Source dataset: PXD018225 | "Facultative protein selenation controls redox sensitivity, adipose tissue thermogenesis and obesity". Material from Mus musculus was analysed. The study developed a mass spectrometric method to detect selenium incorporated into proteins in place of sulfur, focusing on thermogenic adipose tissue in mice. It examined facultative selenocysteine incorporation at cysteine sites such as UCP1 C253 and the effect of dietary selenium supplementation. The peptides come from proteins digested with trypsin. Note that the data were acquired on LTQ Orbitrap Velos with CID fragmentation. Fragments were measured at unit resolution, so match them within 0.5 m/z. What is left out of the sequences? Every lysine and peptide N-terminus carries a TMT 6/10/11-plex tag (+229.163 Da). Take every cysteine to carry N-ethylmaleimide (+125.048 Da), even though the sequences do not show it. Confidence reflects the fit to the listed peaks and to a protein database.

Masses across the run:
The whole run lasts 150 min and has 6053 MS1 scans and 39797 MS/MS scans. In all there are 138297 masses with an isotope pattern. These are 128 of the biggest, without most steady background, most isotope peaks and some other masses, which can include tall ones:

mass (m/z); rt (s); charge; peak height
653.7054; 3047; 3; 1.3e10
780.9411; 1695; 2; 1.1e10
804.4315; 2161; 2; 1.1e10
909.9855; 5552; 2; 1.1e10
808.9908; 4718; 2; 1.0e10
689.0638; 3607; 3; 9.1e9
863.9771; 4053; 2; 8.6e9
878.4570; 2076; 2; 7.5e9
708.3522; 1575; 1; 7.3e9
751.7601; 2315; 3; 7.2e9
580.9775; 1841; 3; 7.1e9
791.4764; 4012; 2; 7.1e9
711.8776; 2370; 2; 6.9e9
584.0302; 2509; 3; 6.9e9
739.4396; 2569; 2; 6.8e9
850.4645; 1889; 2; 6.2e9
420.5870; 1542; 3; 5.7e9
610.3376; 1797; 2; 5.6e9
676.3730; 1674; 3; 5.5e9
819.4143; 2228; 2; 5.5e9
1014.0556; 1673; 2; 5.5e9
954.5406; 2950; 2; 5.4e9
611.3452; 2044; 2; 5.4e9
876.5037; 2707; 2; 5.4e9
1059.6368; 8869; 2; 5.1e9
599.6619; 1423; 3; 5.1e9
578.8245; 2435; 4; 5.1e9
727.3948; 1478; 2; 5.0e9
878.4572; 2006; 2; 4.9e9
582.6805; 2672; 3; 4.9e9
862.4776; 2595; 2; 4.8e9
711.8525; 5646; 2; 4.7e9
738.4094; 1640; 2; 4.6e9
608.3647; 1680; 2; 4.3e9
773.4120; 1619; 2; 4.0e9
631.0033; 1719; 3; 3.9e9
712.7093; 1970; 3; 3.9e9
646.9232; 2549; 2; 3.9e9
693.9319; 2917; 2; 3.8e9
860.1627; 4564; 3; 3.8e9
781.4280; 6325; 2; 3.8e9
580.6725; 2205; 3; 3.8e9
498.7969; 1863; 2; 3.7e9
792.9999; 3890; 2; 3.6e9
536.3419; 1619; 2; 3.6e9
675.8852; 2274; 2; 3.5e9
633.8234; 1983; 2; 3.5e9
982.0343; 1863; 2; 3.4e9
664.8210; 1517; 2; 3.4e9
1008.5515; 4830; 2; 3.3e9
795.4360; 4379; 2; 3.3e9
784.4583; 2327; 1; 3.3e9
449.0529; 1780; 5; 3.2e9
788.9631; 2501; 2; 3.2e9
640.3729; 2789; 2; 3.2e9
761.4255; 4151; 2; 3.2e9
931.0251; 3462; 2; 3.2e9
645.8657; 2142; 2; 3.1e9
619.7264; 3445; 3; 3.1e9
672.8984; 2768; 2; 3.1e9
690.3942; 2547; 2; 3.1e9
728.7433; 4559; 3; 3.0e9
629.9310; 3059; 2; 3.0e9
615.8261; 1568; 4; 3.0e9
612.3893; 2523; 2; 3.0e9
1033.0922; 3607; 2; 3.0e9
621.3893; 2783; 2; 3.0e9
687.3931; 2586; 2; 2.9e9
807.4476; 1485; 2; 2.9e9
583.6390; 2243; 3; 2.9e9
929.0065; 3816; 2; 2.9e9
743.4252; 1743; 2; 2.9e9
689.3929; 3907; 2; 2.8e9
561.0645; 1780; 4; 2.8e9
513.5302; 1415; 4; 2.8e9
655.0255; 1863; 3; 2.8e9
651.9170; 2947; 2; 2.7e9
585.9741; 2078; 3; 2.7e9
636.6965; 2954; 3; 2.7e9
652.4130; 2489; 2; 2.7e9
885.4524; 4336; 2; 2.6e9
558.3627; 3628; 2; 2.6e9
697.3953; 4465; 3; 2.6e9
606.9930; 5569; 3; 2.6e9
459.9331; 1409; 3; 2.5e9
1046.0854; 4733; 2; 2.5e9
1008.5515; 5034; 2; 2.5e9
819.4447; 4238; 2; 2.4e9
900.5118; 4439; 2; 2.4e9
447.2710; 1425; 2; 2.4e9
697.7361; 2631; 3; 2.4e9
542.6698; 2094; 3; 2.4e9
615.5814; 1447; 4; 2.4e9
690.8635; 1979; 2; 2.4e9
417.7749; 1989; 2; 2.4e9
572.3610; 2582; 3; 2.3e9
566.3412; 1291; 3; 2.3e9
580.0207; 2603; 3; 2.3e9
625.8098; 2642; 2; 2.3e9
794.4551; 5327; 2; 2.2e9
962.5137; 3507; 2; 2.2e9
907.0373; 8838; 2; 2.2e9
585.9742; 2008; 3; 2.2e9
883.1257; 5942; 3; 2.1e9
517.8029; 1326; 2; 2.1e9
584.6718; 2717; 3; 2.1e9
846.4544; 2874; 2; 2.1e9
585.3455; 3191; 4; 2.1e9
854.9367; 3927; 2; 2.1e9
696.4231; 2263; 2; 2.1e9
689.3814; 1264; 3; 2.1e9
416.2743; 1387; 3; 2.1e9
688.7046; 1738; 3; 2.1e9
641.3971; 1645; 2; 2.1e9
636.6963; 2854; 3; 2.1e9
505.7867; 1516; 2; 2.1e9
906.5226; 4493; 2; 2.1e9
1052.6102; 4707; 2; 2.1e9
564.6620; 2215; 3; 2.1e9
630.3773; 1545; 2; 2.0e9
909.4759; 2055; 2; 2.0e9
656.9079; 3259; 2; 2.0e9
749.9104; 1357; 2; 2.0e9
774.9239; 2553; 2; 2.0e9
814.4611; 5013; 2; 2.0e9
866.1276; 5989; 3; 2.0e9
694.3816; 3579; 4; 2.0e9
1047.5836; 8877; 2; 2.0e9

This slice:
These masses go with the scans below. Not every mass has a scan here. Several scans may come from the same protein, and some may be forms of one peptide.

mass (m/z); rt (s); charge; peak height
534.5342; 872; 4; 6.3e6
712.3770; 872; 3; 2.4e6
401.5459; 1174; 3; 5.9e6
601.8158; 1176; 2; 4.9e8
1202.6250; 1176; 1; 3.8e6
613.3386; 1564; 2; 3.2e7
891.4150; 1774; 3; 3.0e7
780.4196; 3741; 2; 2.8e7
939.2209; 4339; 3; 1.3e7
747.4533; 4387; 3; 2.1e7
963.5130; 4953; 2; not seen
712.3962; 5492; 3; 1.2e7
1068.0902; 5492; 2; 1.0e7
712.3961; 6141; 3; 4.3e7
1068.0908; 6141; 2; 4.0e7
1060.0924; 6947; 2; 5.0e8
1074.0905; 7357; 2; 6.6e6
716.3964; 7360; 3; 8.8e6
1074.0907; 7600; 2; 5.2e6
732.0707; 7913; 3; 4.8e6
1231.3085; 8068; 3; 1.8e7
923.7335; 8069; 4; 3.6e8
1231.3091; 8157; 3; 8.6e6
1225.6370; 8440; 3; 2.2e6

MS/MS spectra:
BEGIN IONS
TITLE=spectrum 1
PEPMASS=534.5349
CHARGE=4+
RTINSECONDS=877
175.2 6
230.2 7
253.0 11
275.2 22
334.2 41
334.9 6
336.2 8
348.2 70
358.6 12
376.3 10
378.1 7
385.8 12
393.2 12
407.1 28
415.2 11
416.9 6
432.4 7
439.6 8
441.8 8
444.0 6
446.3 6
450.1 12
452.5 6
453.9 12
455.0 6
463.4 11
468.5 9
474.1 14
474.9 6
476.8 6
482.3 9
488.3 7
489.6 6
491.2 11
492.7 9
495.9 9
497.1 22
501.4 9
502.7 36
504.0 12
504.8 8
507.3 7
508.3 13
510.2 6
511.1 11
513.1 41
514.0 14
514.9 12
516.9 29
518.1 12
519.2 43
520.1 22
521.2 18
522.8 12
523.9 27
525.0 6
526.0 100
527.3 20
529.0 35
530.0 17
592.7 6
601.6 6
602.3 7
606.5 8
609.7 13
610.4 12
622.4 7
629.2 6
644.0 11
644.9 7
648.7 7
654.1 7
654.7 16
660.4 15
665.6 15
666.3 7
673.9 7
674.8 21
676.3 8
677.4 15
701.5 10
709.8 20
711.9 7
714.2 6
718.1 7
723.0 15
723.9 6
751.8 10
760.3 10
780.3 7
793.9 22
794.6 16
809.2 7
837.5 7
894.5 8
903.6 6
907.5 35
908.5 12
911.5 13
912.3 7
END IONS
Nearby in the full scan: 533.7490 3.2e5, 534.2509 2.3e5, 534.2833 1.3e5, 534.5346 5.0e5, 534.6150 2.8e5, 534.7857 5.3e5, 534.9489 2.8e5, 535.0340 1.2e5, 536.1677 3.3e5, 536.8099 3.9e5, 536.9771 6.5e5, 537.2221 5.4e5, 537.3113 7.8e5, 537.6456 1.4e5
Peak annotations:
- b_3, 519.2
- b_8++, 502.7
- y_8++, 516.9
- b_13++, 793.9
- y_12++, 709.8
- a_3, 491.2
- y_13++ or a_6, 760.3
- b_14++, 837.5
- b_2, 432.4
- y_1, 175.2
Candidate: TTSPTAESVRPTESMRR
Reliability: almost certain
Source protein: Hormone-sensitive lipase (Lipe, P54310)

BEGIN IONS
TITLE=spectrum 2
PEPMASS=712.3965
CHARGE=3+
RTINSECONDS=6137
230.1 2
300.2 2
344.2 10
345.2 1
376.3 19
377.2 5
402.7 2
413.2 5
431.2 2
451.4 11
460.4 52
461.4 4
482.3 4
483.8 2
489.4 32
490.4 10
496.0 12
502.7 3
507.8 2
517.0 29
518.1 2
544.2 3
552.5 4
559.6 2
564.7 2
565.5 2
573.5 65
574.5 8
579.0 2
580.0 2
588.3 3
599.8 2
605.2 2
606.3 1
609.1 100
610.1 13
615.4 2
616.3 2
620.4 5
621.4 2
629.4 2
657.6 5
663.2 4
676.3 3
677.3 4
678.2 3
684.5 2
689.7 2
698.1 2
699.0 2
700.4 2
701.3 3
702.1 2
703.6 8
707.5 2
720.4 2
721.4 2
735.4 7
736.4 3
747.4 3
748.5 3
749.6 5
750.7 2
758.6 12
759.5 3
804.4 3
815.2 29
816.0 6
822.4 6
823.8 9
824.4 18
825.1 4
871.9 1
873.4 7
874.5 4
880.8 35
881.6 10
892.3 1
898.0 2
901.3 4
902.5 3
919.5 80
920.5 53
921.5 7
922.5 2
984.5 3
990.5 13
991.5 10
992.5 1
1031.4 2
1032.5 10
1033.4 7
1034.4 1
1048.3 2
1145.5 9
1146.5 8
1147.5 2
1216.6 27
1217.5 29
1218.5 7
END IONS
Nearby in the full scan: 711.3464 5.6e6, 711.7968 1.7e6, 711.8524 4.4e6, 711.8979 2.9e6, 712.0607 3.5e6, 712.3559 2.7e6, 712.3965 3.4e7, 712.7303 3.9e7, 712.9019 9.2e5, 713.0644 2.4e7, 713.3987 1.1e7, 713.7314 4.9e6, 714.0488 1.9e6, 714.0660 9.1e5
Peak annotations:
- y_9++ or b_9++, 609.1
- y_6, 919.5
- b_8++, 573.5
- y_6 iso1, 920.5
- y_6++ or b_6++, 460.4
- b_14++, 880.8
- y_2, 489.4
- b_13-H2O++, 815.2
- b_7++, 517.0
- b_9, 1216.6
- y_1, 376.3
- b_13++, 824.4
- y_7, 990.5
- b_12++, 758.6
- y_7++, 496.0
- y_2 iso1, 490.4
- b_7, 1032.5
- b_1, 344.2
- y_7 iso1, 991.5
- b_8, 1145.5
- b_8 iso1, 1146.5
- b_7 iso1, 1033.4
- b_4, 735.4
- a_2, 413.2
- y_1 iso1, 377.2
- y_3, 620.4
- y_8++, 552.5
- b_3, 588.3
- b_4 iso1, 736.4
- y_3 iso1, 621.4
- y_4, 707.5
Candidate: NPFM(+15.99)SPLLAPDSMLK
Reliability: almost certain
Source protein: Hormone-sensitive lipase (Lipe, P54310)

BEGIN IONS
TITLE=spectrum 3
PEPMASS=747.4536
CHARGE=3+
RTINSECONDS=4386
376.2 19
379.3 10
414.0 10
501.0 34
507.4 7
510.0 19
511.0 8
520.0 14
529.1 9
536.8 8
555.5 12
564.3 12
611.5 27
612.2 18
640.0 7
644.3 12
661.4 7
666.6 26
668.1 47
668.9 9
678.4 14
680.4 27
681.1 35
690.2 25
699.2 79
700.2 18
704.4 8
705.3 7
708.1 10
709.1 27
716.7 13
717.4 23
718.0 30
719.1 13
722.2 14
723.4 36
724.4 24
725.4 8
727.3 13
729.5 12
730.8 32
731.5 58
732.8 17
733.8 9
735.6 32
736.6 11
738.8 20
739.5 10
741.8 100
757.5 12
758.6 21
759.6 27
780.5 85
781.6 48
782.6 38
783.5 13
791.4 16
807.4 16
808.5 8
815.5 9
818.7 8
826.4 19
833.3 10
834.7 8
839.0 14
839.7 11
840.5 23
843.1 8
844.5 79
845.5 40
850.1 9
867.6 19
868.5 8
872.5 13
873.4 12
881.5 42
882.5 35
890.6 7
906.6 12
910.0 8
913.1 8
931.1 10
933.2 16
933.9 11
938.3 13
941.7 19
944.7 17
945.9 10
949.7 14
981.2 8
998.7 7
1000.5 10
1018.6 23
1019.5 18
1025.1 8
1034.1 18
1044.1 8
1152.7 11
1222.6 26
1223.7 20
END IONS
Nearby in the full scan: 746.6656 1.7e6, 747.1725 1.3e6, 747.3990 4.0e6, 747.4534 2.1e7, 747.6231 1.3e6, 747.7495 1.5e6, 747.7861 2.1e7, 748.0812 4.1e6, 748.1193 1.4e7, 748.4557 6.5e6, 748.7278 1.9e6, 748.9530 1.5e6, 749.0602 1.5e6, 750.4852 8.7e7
Peak annotations:
- parent-H2O+++, 741.8
- y_8, 780.5
- b_6, 844.5
- y_14++, 699.2
- y_8 iso1, 781.6
- y_9, 881.5
- b_6 iso1, 845.5
- y_7, 723.4
- b_12++, 730.8
- b_13++, 759.6
- b_11++, 680.4
- b_10, 1222.6
- y_10, 1018.6
- b_10 iso1, 1223.7
- b_17++, 941.7
- y_10++, 510.0
- y_10 iso1, 1019.5
- y_19++, 949.7
- y_5, 555.5
- a_5, 729.5
- b_4, 644.3
- b_5, 757.5
- b_5-H2O, 739.5
Candidate: LTVTISPPLAHTGPAPVLAR
Reliability: almost certain
Source protein: Hormone-sensitive lipase (Lipe, P54310)

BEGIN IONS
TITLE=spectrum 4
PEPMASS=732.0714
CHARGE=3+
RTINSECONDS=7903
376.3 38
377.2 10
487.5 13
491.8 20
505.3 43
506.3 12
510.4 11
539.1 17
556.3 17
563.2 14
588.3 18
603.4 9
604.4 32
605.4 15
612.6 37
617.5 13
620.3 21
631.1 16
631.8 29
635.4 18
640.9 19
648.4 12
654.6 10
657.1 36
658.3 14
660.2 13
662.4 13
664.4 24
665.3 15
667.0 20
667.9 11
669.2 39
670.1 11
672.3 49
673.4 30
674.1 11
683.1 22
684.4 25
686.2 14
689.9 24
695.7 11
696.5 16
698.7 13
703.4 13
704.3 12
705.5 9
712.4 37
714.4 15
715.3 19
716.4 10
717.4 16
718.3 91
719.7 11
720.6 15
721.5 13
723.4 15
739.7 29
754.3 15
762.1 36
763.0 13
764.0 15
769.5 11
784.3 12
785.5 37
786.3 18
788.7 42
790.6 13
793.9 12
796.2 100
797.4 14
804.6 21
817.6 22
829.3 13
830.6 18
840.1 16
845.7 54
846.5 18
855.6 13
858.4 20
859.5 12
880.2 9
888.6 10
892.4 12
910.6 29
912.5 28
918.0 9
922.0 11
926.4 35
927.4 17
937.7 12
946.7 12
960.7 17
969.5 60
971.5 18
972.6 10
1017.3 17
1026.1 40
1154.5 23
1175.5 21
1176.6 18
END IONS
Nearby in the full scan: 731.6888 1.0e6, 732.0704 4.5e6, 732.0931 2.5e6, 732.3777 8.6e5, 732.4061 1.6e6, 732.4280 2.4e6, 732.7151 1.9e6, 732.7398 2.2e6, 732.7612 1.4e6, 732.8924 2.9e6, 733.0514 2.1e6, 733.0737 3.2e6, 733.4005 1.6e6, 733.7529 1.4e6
Peak annotations:
- b_4, 672.3
- b_10++, 669.2
- b_11++, 712.4
- b_5, 785.5
- b_9++, 612.6
- y_11++, 657.1
- y_13++, 762.1
- b_13++, 804.6
- y_10, 1175.5
- y_7, 858.4
- b_5 iso1, 786.3
- y_10++, 588.3
- y_10 iso1, 1176.6
- y_8, 971.5
- b_14++, 840.1
- y_7 iso1, 859.5
- y_8 iso1, 972.6
Candidate: VVEDLPHGFLSLAALCR
Reliability: almost certain
Source protein: Hormone-sensitive lipase (Lipe, P54310)

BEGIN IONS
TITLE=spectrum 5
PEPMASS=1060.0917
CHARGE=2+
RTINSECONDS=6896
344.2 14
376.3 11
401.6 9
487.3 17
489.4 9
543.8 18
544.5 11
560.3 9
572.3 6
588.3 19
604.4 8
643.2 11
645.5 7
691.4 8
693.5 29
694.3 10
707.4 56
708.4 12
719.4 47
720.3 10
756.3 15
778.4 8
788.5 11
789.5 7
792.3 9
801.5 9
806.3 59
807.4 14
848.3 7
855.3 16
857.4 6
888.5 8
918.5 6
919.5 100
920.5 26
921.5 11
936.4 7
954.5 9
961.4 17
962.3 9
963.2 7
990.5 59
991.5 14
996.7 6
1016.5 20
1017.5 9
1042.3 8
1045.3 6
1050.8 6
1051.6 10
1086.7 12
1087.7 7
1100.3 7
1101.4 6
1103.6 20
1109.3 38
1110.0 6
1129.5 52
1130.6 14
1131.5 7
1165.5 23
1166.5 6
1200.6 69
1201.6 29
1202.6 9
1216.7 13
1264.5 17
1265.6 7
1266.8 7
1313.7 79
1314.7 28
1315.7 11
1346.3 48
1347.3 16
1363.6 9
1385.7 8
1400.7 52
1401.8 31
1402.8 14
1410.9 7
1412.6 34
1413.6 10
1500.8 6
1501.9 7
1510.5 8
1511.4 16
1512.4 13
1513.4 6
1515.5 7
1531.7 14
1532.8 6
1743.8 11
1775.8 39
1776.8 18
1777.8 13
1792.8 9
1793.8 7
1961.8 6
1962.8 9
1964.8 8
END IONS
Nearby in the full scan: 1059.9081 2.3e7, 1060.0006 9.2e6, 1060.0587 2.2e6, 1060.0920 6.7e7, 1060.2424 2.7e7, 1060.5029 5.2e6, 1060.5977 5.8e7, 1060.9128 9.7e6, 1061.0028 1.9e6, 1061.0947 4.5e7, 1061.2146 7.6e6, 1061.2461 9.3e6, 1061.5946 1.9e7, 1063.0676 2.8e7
Against scan 2, the neutral mass is about 16.00 Da lighter. The peaks in common include that scan's b_1, b_3, y_1, y_2, y_4, y_6 and y_7. Moved by the same mass: that scan's b_4 to 719.4, b_7 to 1016.5, b_8 to 1129.5, b_9 to 1200.6.
Peak annotations:
- y_6, 919.5
- y_10, 1313.7
- b_9, 1200.6
- y_7, 990.5
- b_5, 806.3
- y_4, 707.4
- y_11, 1400.7
- b_8, 1129.5
- b_4, 719.4
- y_14, 1775.8
- b_11, 1412.6
- y_11 iso1, 1401.8
- b_9 iso1, 1201.6
- y_10 iso1, 1314.7
- y_6 iso1, 920.5
- b_7, 1016.5
- y_8, 1103.6
- b_3, 588.3
- y_14 iso1, 1776.8
- b_5 iso1, 807.4
- b_1, 344.2
- b_8 iso1, 1130.6
- y_7 iso1, 991.5
- y_12, 1531.7
- y_9, 1216.7
- y_4 iso1, 708.4
- y_1, 376.3
- b_5-H2O, 788.5
- b_14, 1743.8
- b_4 iso1, 720.3
- b_11 iso1, 1413.6
- a_3, 560.3
- y_2, 489.4
- b_7 iso1, 1017.5
- a_5, 778.4
- y_14++, 888.5
- a_4, 691.4
- b_5-H2O iso1, 789.5
- y_12 iso1, 1532.8
Candidate: NPFMSPLLAPDSMLK
Reliability: almost certain
Source protein: Hormone-sensitive lipase (Lipe, P54310)

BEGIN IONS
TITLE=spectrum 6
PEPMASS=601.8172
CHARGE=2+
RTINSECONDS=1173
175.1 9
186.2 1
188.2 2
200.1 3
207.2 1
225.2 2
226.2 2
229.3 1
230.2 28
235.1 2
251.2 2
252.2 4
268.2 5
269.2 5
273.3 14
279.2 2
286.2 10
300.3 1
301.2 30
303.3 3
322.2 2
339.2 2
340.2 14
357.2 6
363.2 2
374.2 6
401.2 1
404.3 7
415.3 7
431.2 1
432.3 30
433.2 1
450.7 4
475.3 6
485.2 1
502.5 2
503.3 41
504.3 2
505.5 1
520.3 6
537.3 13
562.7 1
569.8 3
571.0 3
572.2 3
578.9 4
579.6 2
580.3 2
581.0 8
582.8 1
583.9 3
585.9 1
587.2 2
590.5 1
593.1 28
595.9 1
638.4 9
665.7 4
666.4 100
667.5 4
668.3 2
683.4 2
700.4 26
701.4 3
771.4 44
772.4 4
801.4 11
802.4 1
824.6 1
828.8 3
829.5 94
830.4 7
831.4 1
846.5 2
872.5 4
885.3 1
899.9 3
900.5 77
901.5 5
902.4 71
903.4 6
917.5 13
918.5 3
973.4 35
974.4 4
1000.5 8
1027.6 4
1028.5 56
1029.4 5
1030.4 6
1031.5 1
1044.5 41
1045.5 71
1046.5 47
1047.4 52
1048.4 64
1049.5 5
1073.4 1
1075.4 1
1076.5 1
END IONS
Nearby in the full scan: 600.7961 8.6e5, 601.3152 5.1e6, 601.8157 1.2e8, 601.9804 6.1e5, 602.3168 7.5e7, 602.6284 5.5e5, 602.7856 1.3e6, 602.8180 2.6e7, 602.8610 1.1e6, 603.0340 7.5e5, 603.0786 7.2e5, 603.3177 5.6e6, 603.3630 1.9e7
Peak annotations:
- b_4, 666.4
- b_5, 829.5
- b_6, 900.5
- y_7, 902.4
- b_7, 1028.5
- y_6, 771.4
- b_3, 503.3
- b_1, 301.2
- b_2, 432.3
- parent-H2O++, 593.1
- y_5, 700.4
- a_1, 273.3
- y_4, 537.3
- a_5, 801.4
- y_2-NH3, 286.2
- y_1, 175.1
- a_4, 638.4
- b_5 iso1, 830.4
- a_2, 404.3
- y_4-NH3, 520.3
- a_3, 475.3
- y_3-NH3, 357.2
- y_7 iso1, 903.4
- y_3, 374.2
- b_6 iso1, 901.5
- b_7 iso1, 1029.4
- y_4++, 269.2
- b_4 iso1, 667.5
- y_6 iso1, 772.4
- a_6, 872.5
- y_5 iso1, 701.4
- y_2, 303.3
- b_3 iso1, 504.3
- b_2 iso1, 433.2
Candidate: AMAYYAQR
Reliability: almost certain
Source protein: Hormone-sensitive lipase (Lipe, P54310)

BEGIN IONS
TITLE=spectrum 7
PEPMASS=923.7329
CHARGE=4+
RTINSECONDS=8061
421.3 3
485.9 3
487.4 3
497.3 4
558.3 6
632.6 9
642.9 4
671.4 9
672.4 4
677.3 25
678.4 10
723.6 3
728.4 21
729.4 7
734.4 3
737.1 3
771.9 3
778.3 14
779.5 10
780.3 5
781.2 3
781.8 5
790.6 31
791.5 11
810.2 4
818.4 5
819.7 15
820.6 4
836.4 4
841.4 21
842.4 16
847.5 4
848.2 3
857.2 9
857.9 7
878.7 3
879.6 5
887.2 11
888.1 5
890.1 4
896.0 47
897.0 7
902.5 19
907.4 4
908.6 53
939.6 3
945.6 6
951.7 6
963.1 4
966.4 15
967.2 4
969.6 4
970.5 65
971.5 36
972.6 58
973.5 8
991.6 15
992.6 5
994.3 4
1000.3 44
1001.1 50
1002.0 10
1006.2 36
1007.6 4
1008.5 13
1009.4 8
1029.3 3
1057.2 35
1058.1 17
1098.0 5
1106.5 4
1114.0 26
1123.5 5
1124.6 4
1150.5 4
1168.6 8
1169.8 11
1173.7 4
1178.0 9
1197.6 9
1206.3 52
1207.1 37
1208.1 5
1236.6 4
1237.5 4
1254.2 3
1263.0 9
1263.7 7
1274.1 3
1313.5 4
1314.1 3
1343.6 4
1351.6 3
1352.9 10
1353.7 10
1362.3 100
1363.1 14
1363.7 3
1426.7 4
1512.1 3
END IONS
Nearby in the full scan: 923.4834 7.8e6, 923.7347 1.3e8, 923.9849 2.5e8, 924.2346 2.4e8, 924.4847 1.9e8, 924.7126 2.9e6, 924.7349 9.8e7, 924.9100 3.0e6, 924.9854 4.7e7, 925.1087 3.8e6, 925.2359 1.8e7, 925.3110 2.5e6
Peak annotations:
- b_7, 970.5
- y_22++, 1206.3
- y_18++, 1000.3
- b_26+++, 1006.2
- b_7 iso1, 971.5
- y_19++, 1057.2
- b_13++, 790.6
- y_20++, 1114.0
- y_6, 677.3
- b_5, 728.4
- b_6, 841.4
- b_21+++, 819.7
- y_18-H2O++, 991.6
- y_7, 778.3
- y_9, 1008.5
- y_6 iso1, 678.4
- y_25-H2O++, 1352.9
- y_22-NH3++ or y_22-H2O++, 1197.6
- b_4, 671.4
- y_23++, 1263.0
- y_21++, 1178.0
- b_22+++, 857.2
- y_9 iso1, 1009.4
- b_9, 1168.6
- b_5 iso1, 729.4
- b_10-H2O, 1263.7
- b_3, 558.3
- y_10, 1123.5
- y_14++, 818.4
- y_8, 907.4
- b_4 iso1, 672.4
- y_10 iso1, 1124.6
- y_11, 1236.6
- y_12, 1351.6
Candidate: EQALGLEPTLGQLLGVAHHFDLDTETPANGYR
Reliability: almost certain
Source protein: Hormone-sensitive lipase (Lipe, P54310)

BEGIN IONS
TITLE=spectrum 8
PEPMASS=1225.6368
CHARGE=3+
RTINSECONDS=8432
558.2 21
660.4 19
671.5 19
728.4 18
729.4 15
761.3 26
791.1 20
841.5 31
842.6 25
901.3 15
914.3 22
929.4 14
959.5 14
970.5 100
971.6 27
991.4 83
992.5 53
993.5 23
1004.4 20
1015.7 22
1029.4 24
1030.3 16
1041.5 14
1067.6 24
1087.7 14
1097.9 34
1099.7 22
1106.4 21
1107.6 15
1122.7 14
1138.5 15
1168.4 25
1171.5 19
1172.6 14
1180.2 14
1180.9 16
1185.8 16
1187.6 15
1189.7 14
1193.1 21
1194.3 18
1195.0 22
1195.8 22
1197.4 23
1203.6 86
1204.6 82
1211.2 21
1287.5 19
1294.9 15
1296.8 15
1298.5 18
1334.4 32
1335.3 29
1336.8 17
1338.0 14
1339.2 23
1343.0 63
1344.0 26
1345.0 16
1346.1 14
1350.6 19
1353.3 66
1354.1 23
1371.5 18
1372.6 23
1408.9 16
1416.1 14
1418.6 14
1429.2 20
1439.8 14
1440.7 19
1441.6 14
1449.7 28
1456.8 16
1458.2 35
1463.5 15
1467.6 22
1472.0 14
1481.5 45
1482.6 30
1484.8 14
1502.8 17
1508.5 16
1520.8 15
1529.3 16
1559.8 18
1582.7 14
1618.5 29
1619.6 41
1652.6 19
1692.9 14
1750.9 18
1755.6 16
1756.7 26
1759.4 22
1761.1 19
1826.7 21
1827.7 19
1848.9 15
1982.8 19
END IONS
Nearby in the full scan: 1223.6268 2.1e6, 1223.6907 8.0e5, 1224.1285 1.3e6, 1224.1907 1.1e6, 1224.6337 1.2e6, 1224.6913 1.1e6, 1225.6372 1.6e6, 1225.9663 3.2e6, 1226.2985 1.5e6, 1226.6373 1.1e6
Relative to scan 7, the neutral mass is about 17.01 Da lighter. The peaks in common include scan 7's b_3, b_4, b_5, b_6, b_7 and b_9. Shifted by that mass: that scan's y_6 to 660.4, y_7 to 761.3, y_9 to 991.4, y_10 to 1106.4, y_12 to 1334.4.
Peak annotations:
- b_7, 970.5
- y_9, 991.4
- y_25++, 1353.3
- b_23++, 1343.0
- y_9 iso1, 992.5
- y_13, 1481.5
- b_25++, 1458.2
- b_19++, 1097.9
- y_12, 1334.4
- b_6, 841.5
- y_13 iso1, 1482.6
- y_12 iso1, 1335.3
- y_14, 1618.5
- b_12-NH3, 1449.7
- b_7 iso1, 971.6
- y_7, 761.3
- b_9, 1168.4
- b_8, 1067.6
- b_18++, 1029.4
- y_22++, 1197.4
- y_16++, 914.3
- y_16, 1826.7
- y_10, 1106.4
- b_3, 558.2
- y_16 iso1, 1827.7
- b_4, 671.5
- y_6, 660.4
- y_18, 1982.8
- b_31++, 1750.9
- b_5, 728.4
- y_28++, 1502.8
- b_26++, 1508.5
- y_15, 1755.6
- y_13-H2O, 1463.5
- y_10 iso1, 1107.6
- b_16, 1848.9
- b_14, 1692.9
Candidate: EQALGLEPTLGQLLGVAHHFDLDTETPAN(-17.03)GYR
Reliability: more likely than not
Source protein: Hormone-sensitive lipase (Lipe, P54310), if the peptide is right

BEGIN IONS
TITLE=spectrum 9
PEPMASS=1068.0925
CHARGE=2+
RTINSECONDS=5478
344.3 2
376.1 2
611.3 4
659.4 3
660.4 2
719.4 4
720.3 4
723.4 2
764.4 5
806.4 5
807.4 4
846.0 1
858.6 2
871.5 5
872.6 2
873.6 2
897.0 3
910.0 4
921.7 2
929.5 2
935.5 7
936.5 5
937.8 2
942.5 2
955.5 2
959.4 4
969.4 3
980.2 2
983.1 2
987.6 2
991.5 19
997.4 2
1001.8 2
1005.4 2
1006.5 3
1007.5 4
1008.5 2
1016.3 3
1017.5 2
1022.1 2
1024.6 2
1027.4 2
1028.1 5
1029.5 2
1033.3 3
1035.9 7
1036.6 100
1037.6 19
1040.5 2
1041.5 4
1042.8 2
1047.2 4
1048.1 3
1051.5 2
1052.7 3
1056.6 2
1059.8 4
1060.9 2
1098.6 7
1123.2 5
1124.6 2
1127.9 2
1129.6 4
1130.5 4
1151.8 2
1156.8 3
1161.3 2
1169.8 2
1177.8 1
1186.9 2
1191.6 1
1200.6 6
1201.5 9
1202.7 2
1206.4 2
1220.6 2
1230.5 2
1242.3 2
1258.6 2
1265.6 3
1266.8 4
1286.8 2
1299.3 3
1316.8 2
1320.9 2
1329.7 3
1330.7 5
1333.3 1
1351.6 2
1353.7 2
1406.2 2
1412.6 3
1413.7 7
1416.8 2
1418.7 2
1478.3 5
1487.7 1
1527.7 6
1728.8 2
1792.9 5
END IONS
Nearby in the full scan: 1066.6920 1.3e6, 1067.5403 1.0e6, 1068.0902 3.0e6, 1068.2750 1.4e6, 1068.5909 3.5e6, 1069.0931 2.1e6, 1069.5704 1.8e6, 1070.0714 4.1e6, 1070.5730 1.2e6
Compared with scan 5, the neutral mass is about 16.00 Da heavier. Recurring here: that scan's b_1, b_4, b_5, b_8, b_9 and b_11. Moved by the same mass: that scan's y_4 to 723.4, y_6 to 935.5, y_7 to 1006.5, y_10 to 1329.7.
Peak annotations:
- y_6, 935.5
- b_9, 1200.6
- b_5, 806.4
- y_6 iso1, 936.5
- b_8, 1129.6
- b_4, 719.4
- y_10, 1329.7
- y_7, 1006.5
- b_11, 1412.6
- y_4, 723.4
- b_1, 344.3
Candidate: NPFMSPLLAPDSM(+15.99)LK
Reliability: highly likely
Source protein: Hormone-sensitive lipase (Lipe, P54310)

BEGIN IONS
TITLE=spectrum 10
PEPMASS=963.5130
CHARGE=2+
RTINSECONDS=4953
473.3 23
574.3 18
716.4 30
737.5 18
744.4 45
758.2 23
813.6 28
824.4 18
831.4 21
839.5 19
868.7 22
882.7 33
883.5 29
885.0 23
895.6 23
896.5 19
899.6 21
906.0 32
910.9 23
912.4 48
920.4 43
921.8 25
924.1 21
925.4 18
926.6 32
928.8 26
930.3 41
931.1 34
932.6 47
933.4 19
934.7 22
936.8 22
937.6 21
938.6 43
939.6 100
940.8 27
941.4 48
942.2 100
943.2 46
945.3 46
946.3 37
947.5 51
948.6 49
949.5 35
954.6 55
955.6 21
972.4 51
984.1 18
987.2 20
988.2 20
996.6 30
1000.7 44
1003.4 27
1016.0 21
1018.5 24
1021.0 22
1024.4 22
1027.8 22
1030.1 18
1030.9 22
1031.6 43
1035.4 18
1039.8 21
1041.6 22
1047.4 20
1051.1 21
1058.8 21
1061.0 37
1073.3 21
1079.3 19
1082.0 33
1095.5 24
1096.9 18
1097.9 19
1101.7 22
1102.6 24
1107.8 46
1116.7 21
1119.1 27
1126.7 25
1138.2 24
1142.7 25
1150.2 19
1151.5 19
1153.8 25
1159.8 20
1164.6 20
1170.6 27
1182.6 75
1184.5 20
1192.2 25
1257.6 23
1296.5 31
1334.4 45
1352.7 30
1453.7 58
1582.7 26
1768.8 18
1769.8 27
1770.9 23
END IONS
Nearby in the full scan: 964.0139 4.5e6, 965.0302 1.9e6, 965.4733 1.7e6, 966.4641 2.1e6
Peak annotations:
- y_12, 1182.6
- y_15, 1453.7
- parent-H2O++, 954.6
- b_7-H2O, 912.4
- b_5, 744.4
- b_8, 1031.6
- b_7, 930.3
- y_10, 996.6
- y_14, 1352.7
- a_5, 716.4
- y_16, 1582.7
- y_11, 1095.5
- b_9, 1102.6
- b_2, 473.3
- b_6, 831.4
- y_12-H2O, 1164.6
- b_3, 574.3
- y_8, 824.4
- y_7, 737.5
Candidate: NETGLSVTASSLFTGGR
Reliability: almost certain
Source protein: Hormone-sensitive lipase (Lipe, P54310)

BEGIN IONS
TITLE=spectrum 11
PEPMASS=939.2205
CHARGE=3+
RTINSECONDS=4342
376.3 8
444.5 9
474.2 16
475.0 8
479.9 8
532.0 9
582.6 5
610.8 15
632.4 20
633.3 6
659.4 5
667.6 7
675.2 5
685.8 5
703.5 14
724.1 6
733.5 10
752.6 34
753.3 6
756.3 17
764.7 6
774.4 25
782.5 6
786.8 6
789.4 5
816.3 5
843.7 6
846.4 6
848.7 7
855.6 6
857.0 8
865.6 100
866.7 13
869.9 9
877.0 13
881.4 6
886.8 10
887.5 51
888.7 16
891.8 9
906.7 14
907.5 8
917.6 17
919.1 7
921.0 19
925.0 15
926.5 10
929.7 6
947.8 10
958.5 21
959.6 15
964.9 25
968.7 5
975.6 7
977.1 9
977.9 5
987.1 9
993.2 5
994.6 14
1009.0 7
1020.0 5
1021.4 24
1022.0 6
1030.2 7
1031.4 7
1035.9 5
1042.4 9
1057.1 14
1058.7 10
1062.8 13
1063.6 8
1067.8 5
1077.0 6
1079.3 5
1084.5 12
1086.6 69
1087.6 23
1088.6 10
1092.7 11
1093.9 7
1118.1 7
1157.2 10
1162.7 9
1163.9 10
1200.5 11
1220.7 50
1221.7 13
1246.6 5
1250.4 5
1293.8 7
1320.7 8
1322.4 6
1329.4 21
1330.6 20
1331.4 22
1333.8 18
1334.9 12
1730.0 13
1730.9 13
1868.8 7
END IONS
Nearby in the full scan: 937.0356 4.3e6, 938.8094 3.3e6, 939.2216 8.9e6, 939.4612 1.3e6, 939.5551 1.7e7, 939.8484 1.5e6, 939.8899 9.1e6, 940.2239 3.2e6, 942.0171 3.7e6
Peak annotations:
- y_12++, 865.6
- b_9, 1086.6
- b_7, 887.5
- y_7 or b_20++, 1220.7
- y_10++, 752.6
- b_6, 774.4
- y_14++, 964.9
- b_9 iso1, 1087.6
- b_8, 958.5
- b_4, 632.4
- y_8, 1333.8
- b_7 iso1, 888.7
- b_8 iso1, 959.6
- y_7++, 610.8
- y_16++, 1057.1
- b_5, 703.5
- y_5, 1062.8
- y_12, 1730.0
- y_12 iso1, 1730.9
- y_8 iso1, 1334.9
- y_17++, 1092.7
- y_19++, 1200.5
- y_4, 947.8
- y_6, 1163.9
- y_18++, 1157.2
- a_9, 1058.7
- y_2, 733.5
- b_19++, 1042.4
- y_5++, 532.0
- y_5 iso1, 1063.6
- b_8++, 479.9
- y_1, 376.3
- y_8++, 667.6
- y_9++, 724.1
- b_4 iso1, 633.3
- y_6++, 582.6
- y_20++, 1250.4
Candidate: SVSEAALAQPEGLLGTDTLKK
Reliability: almost certain
Source protein: Hormone-sensitive lipase (Lipe, P54310)

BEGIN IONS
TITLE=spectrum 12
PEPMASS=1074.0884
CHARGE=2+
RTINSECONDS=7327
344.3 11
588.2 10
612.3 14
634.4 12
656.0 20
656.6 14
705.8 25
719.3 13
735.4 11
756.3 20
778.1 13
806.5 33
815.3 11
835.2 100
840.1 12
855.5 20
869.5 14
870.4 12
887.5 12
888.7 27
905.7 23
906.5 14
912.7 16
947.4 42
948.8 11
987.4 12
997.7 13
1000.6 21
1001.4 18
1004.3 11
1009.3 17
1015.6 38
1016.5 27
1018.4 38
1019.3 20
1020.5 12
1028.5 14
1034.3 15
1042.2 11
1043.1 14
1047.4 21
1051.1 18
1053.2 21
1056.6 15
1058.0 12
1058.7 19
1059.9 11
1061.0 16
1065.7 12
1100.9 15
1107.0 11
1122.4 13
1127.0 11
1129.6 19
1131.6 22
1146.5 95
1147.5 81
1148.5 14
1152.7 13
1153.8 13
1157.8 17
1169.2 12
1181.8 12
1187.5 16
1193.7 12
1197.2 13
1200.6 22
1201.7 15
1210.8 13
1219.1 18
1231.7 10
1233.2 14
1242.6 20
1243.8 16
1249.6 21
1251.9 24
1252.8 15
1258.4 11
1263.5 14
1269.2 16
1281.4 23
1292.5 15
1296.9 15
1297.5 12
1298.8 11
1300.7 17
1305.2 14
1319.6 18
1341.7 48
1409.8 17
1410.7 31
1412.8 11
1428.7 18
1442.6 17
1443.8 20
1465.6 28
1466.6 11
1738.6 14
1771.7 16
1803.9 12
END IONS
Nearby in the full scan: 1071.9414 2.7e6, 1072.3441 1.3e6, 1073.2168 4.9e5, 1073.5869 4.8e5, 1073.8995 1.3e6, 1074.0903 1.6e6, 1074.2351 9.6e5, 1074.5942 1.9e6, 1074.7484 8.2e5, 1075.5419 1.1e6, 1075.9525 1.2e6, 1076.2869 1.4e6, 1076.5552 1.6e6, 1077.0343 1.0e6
Relative to scan 5, the neutral mass is about 27.99 Da heavier. Shared peaks include that scan's b_1, b_3, b_4, b_5, b_8, b_9 and b_11. Shifted by that mass: scan 5's y_4 to 735.4, y_6 to 947.4, y_7 to 1018.4, y_8 to 1131.6, y_10 to 1341.7.
Peak annotations:
- y_10, 1341.7
- y_6, 947.4
- y_7, 1018.4
- b_5, 806.5
- y_11-H2O, 1410.7
- b_9, 1200.6
- y_8, 1131.6
- y_7 iso1, 1019.3
- b_8, 1129.6
- y_11, 1428.7
- b_9 iso1, 1201.7
- b_4, 719.3
- y_14, 1803.9
- y_4, 735.4
- b_11, 1412.8
- b_1, 344.3
- b_3, 588.2
Candidate: NPFMSPLLAPDS(+27.99)MLK
Reliability: highly likely
Source protein: Hormone-sensitive lipase (Lipe, P54310)

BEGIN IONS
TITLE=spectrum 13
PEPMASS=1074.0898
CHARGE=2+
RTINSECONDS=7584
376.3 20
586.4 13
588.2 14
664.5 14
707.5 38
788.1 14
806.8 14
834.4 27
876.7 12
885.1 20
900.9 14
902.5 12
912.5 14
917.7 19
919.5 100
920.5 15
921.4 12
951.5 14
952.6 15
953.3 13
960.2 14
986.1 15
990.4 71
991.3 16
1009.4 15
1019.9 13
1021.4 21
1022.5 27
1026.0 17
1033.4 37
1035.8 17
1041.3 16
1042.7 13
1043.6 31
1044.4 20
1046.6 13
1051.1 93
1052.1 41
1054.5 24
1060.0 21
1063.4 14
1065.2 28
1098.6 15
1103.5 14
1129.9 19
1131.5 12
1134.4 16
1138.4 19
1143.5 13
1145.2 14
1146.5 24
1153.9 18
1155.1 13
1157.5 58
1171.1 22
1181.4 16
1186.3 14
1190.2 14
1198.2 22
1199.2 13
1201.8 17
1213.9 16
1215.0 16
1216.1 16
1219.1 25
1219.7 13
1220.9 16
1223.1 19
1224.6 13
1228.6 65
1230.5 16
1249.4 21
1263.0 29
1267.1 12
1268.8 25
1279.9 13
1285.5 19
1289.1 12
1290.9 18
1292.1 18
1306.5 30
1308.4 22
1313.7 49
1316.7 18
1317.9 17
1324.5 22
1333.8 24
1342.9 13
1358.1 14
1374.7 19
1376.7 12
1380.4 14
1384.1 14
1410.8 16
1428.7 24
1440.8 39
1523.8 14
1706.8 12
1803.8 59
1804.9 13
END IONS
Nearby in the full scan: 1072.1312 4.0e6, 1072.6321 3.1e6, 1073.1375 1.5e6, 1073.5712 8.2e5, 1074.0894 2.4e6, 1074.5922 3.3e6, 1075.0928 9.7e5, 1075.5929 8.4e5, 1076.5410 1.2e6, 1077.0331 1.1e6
Same precursor as scan 12, but 4 min later. A modification may sit on another residue here, which would move the fragments between the two sites. Shared peaks include scan 12's b_3, y_11 and y_14.
Peak annotations:
- y_6, 919.5
- y_7, 990.4
- b_9, 1228.6
- y_14, 1803.8
- b_8, 1157.5
- y_10, 1313.7
- b_11, 1440.8
- y_4, 707.5
- parent-H2O++, 1065.2
- b_5, 834.4
- y_11, 1428.7
- y_1, 376.3
- y_7 iso1, 991.3
- y_6 iso1, 920.5
- y_8, 1103.5
- b_3, 588.2
- y_14 iso1, 1804.9
- y_6-NH3 or y_14++, 902.5
- y_13, 1706.8
Candidate: NPFMS(+27.99)PLLAPDSMLK
Reliability: highly likely
Source protein: Hormone-sensitive lipase (Lipe, P54310)

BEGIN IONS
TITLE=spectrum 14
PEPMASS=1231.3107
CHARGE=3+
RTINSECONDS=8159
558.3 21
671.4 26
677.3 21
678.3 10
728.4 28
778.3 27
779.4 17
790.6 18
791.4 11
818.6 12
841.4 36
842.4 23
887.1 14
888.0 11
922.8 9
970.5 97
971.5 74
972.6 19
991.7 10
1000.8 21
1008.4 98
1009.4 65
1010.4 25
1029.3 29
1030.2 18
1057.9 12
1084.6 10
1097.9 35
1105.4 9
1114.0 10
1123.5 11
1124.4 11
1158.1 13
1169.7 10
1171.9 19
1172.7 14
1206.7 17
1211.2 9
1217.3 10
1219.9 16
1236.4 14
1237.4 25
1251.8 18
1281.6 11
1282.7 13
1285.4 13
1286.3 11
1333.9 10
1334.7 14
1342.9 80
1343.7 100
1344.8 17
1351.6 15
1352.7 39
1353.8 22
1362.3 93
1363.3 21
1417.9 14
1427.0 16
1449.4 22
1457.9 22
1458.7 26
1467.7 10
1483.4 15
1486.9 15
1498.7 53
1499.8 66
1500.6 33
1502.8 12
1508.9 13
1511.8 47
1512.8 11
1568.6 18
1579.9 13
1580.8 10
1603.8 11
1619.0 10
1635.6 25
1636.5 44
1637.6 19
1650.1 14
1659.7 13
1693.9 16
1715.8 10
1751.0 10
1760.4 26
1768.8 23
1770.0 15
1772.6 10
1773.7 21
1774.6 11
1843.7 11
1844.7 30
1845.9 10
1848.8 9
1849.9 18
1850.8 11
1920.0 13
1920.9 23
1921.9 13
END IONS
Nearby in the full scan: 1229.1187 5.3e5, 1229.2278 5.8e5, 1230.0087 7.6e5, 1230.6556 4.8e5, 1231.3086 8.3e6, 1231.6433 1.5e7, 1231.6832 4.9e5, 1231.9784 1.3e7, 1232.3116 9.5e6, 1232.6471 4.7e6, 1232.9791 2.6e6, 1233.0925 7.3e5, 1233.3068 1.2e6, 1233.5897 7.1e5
Same neutral mass as scan 7, at another charge, but 2 min later. The peaks in common include that scan's y_6, y_7, y_9, y_10, y_11, y_12, y_14++ and y_20++.
Peak annotations:
- y_9, 1008.4
- b_7, 970.5
- b_23++, 1342.9
- b_7 iso1, 971.5
- b_26-H2O++ or b_26-NH3++, 1499.8
- y_9 iso1, 1009.4
- y_13, 1498.7
- y_25-H2O++, 1352.7
- b_6, 841.4
- b_19++, 1097.9
- b_18++, 1029.3
- b_5, 728.4
- y_7, 778.3
- b_4, 671.4
- y_14, 1635.6
- b_6 iso1, 842.4
- b_25++, 1457.9
- y_6, 677.3
- b_3, 558.3
- y_7 iso1, 779.4
- y_12, 1351.6
- y_11, 1236.4
- b_22++, 1285.4
- b_13, 1579.9
- y_14++, 818.6
- y_10, 1123.5
- b_10, 1281.6
- b_23-H2O++, 1333.9
- y_15, 1772.6
- y_20++, 1114.0
- b_13 iso1, 1580.8
- y_6 iso1, 678.3
Candidate: EQALGLEPTLGQLLGVAHHFDLDTETPANGYR
Reliability: almost certain
Source protein: Hormone-sensitive lipase (Lipe, P54310)

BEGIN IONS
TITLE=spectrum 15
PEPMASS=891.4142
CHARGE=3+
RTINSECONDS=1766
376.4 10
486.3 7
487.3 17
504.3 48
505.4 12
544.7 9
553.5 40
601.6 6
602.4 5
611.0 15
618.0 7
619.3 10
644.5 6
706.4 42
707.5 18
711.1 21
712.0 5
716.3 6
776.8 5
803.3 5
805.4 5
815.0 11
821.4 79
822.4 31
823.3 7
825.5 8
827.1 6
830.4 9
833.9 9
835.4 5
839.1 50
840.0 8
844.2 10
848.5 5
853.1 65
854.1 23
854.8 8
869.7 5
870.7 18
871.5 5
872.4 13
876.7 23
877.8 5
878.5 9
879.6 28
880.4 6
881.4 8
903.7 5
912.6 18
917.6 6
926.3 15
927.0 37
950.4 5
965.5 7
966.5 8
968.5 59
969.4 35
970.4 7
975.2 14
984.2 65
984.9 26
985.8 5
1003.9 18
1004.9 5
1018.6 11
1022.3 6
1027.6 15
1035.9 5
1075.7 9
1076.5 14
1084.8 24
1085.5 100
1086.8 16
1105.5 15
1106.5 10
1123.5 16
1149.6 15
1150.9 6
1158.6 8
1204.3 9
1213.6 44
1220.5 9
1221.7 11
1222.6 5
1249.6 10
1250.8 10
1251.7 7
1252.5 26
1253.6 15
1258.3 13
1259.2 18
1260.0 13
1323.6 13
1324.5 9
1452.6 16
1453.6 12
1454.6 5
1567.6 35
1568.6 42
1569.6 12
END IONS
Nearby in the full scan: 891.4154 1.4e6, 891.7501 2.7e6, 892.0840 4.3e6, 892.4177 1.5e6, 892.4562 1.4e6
Peak annotations:
- y_5, 821.4
- b_15++, 984.2
- b_13++, 853.1
- y_6, 968.5
- y_2, 504.3
- y_4, 706.4
- b_12 iso1, 1568.6
- y_7++, 553.5
- b_12, 1567.6
- y_6 iso1, 969.4
- y_5 iso1, 822.4
- b_9, 1252.5
- b_17++, 1084.8
- y_10++, 711.1
- y_4 iso1, 707.5
- y_2-NH3, 487.3
- b_11, 1452.6
- b_8, 1123.5
- b_14++, 926.3
- b_9 iso1, 1253.6
- y_7 or b_8-H2O, 1105.5
- y_8++, 611.0
- b_16++, 1027.6
- b_10, 1323.6
- y_2 iso1, 505.4
- b_11 iso1, 1453.6
- b_16-H2O++, 1018.6
- y_3, 619.3
- y_1, 376.4
- y_8, 1220.5
- b_5, 878.5
- b_10 iso1, 1324.5
- b_6, 965.5
- y_2-H2O, 486.3
- b_14-H2O++, 917.6
- y_6-H2O, 950.4
- y_5-H2O, 803.3
Candidate: CVSAYSGTEAEDHFDSDQK
Reliability: almost certain
Source protein: Hormone-sensitive lipase (Lipe, P54310)

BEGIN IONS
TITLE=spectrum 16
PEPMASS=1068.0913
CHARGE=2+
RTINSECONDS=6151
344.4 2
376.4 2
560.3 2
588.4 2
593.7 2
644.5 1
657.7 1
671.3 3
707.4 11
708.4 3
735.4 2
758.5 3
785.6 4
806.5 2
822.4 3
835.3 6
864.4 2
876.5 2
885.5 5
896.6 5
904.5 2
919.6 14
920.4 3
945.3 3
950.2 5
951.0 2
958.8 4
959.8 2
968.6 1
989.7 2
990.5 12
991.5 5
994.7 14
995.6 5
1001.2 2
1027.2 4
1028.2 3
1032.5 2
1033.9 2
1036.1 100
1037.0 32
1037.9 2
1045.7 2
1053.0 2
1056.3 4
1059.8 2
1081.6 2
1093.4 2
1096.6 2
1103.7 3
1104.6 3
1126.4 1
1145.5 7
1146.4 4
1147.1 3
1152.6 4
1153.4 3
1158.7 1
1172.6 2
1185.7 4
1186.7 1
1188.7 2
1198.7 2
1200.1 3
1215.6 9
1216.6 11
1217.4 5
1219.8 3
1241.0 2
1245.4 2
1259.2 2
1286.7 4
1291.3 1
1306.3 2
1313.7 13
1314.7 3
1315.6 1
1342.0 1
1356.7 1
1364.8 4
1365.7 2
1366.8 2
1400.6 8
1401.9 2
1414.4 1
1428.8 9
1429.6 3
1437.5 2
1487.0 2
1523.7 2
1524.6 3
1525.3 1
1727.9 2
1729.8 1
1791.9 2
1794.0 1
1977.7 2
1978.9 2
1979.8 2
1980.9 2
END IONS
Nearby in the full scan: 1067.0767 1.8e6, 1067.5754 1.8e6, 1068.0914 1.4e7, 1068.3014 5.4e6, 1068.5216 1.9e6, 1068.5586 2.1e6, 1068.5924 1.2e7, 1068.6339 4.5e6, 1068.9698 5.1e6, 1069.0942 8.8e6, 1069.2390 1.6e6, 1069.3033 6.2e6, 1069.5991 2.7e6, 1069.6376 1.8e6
Same neutral mass as scan 2, in a different charge state and at about the same time. The peaks in common include scan 2's b_3, b_8, y_1, y_4 and y_7.
Peak annotations:
- y_6 or b_6, 919.6
- y_10 or b_10, 1313.7
- y_7, 990.5
- y_4, 707.4
- y_9 or b_9, 1216.6
- b_11, 1428.8
- b_8, 1145.5
- y_14++, 896.6
- y_7 iso1, 991.5
- b_8 iso1, 1146.4
- y_4 iso1, 708.4
- b_11 iso1, 1429.6
- y_8, 1103.7
- y_1, 376.4
- b_3, 588.4
- y_14, 1791.9
- a_3, 560.3
Candidate: NPFM(+15.99)SPLLAPDSMLK
Reliability: almost certain
Source protein: Hormone-sensitive lipase (Lipe, P54310)

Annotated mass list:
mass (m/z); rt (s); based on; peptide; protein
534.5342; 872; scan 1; TTSPTAESVRPTESMRR; Lipe
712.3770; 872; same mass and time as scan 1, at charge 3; TTSPTAESVRPTESMRR; Lipe
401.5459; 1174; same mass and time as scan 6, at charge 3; AMAYYAQR; Lipe
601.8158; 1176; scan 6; AMAYYAQR; Lipe
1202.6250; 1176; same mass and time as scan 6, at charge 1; AMAYYAQR; Lipe
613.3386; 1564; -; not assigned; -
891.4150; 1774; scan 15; CVSAYSGTEAEDHFDSDQK; Lipe
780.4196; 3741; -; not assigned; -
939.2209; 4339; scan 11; SVSEAALAQPEGLLGTDTLKK; Lipe
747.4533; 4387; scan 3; LTVTISPPLAHTGPAPVLAR; Lipe
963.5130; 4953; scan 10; NETGLSVTASSLFTGGR; Lipe
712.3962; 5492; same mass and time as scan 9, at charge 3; NPFMSPLLAPDSM(+15.99)LK; Lipe
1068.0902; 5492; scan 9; NPFMSPLLAPDSM(+15.99)LK; Lipe
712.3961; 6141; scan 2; NPFM(+15.99)SPLLAPDSMLK; Lipe
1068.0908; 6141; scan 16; NPFM(+15.99)SPLLAPDSMLK; Lipe
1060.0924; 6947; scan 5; NPFMSPLLAPDSMLK; Lipe
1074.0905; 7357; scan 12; NPFMSPLLAPDS(+27.99)MLK; Lipe
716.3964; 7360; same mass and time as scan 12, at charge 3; NPFMSPLLAPDS(+27.99)MLK; Lipe
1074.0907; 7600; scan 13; NPFMS(+27.99)PLLAPDSMLK; Lipe
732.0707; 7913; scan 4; VVEDLPHGFLSLAALCR; Lipe
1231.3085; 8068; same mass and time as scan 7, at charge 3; EQALGLEPTLGQLLGVAHHFDLDTETPANGYR; Lipe
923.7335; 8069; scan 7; EQALGLEPTLGQLLGVAHHFDLDTETPANGYR; Lipe
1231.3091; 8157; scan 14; EQALGLEPTLGQLLGVAHHFDLDTETPANGYR; Lipe
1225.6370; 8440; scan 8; EQALGLEPTLGQLLGVAHHFDLDTETPAN(-17.03)GYR (uncertain); Lipe, if the peptide is right

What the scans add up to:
- Scans 1, 2, 3, 4, 5, 6, 7, 9, 10, 11, 12, 13, 14, 15 and 16: 9 peptides of Hormone-sensitive lipase (Lipe, P54310). These scans cover residues 42-73, 123-130, 198-214, 284-303, 481-499, 540-577, 667-681 and 718-734 of its 759 residues. Scan 8 may belong here too.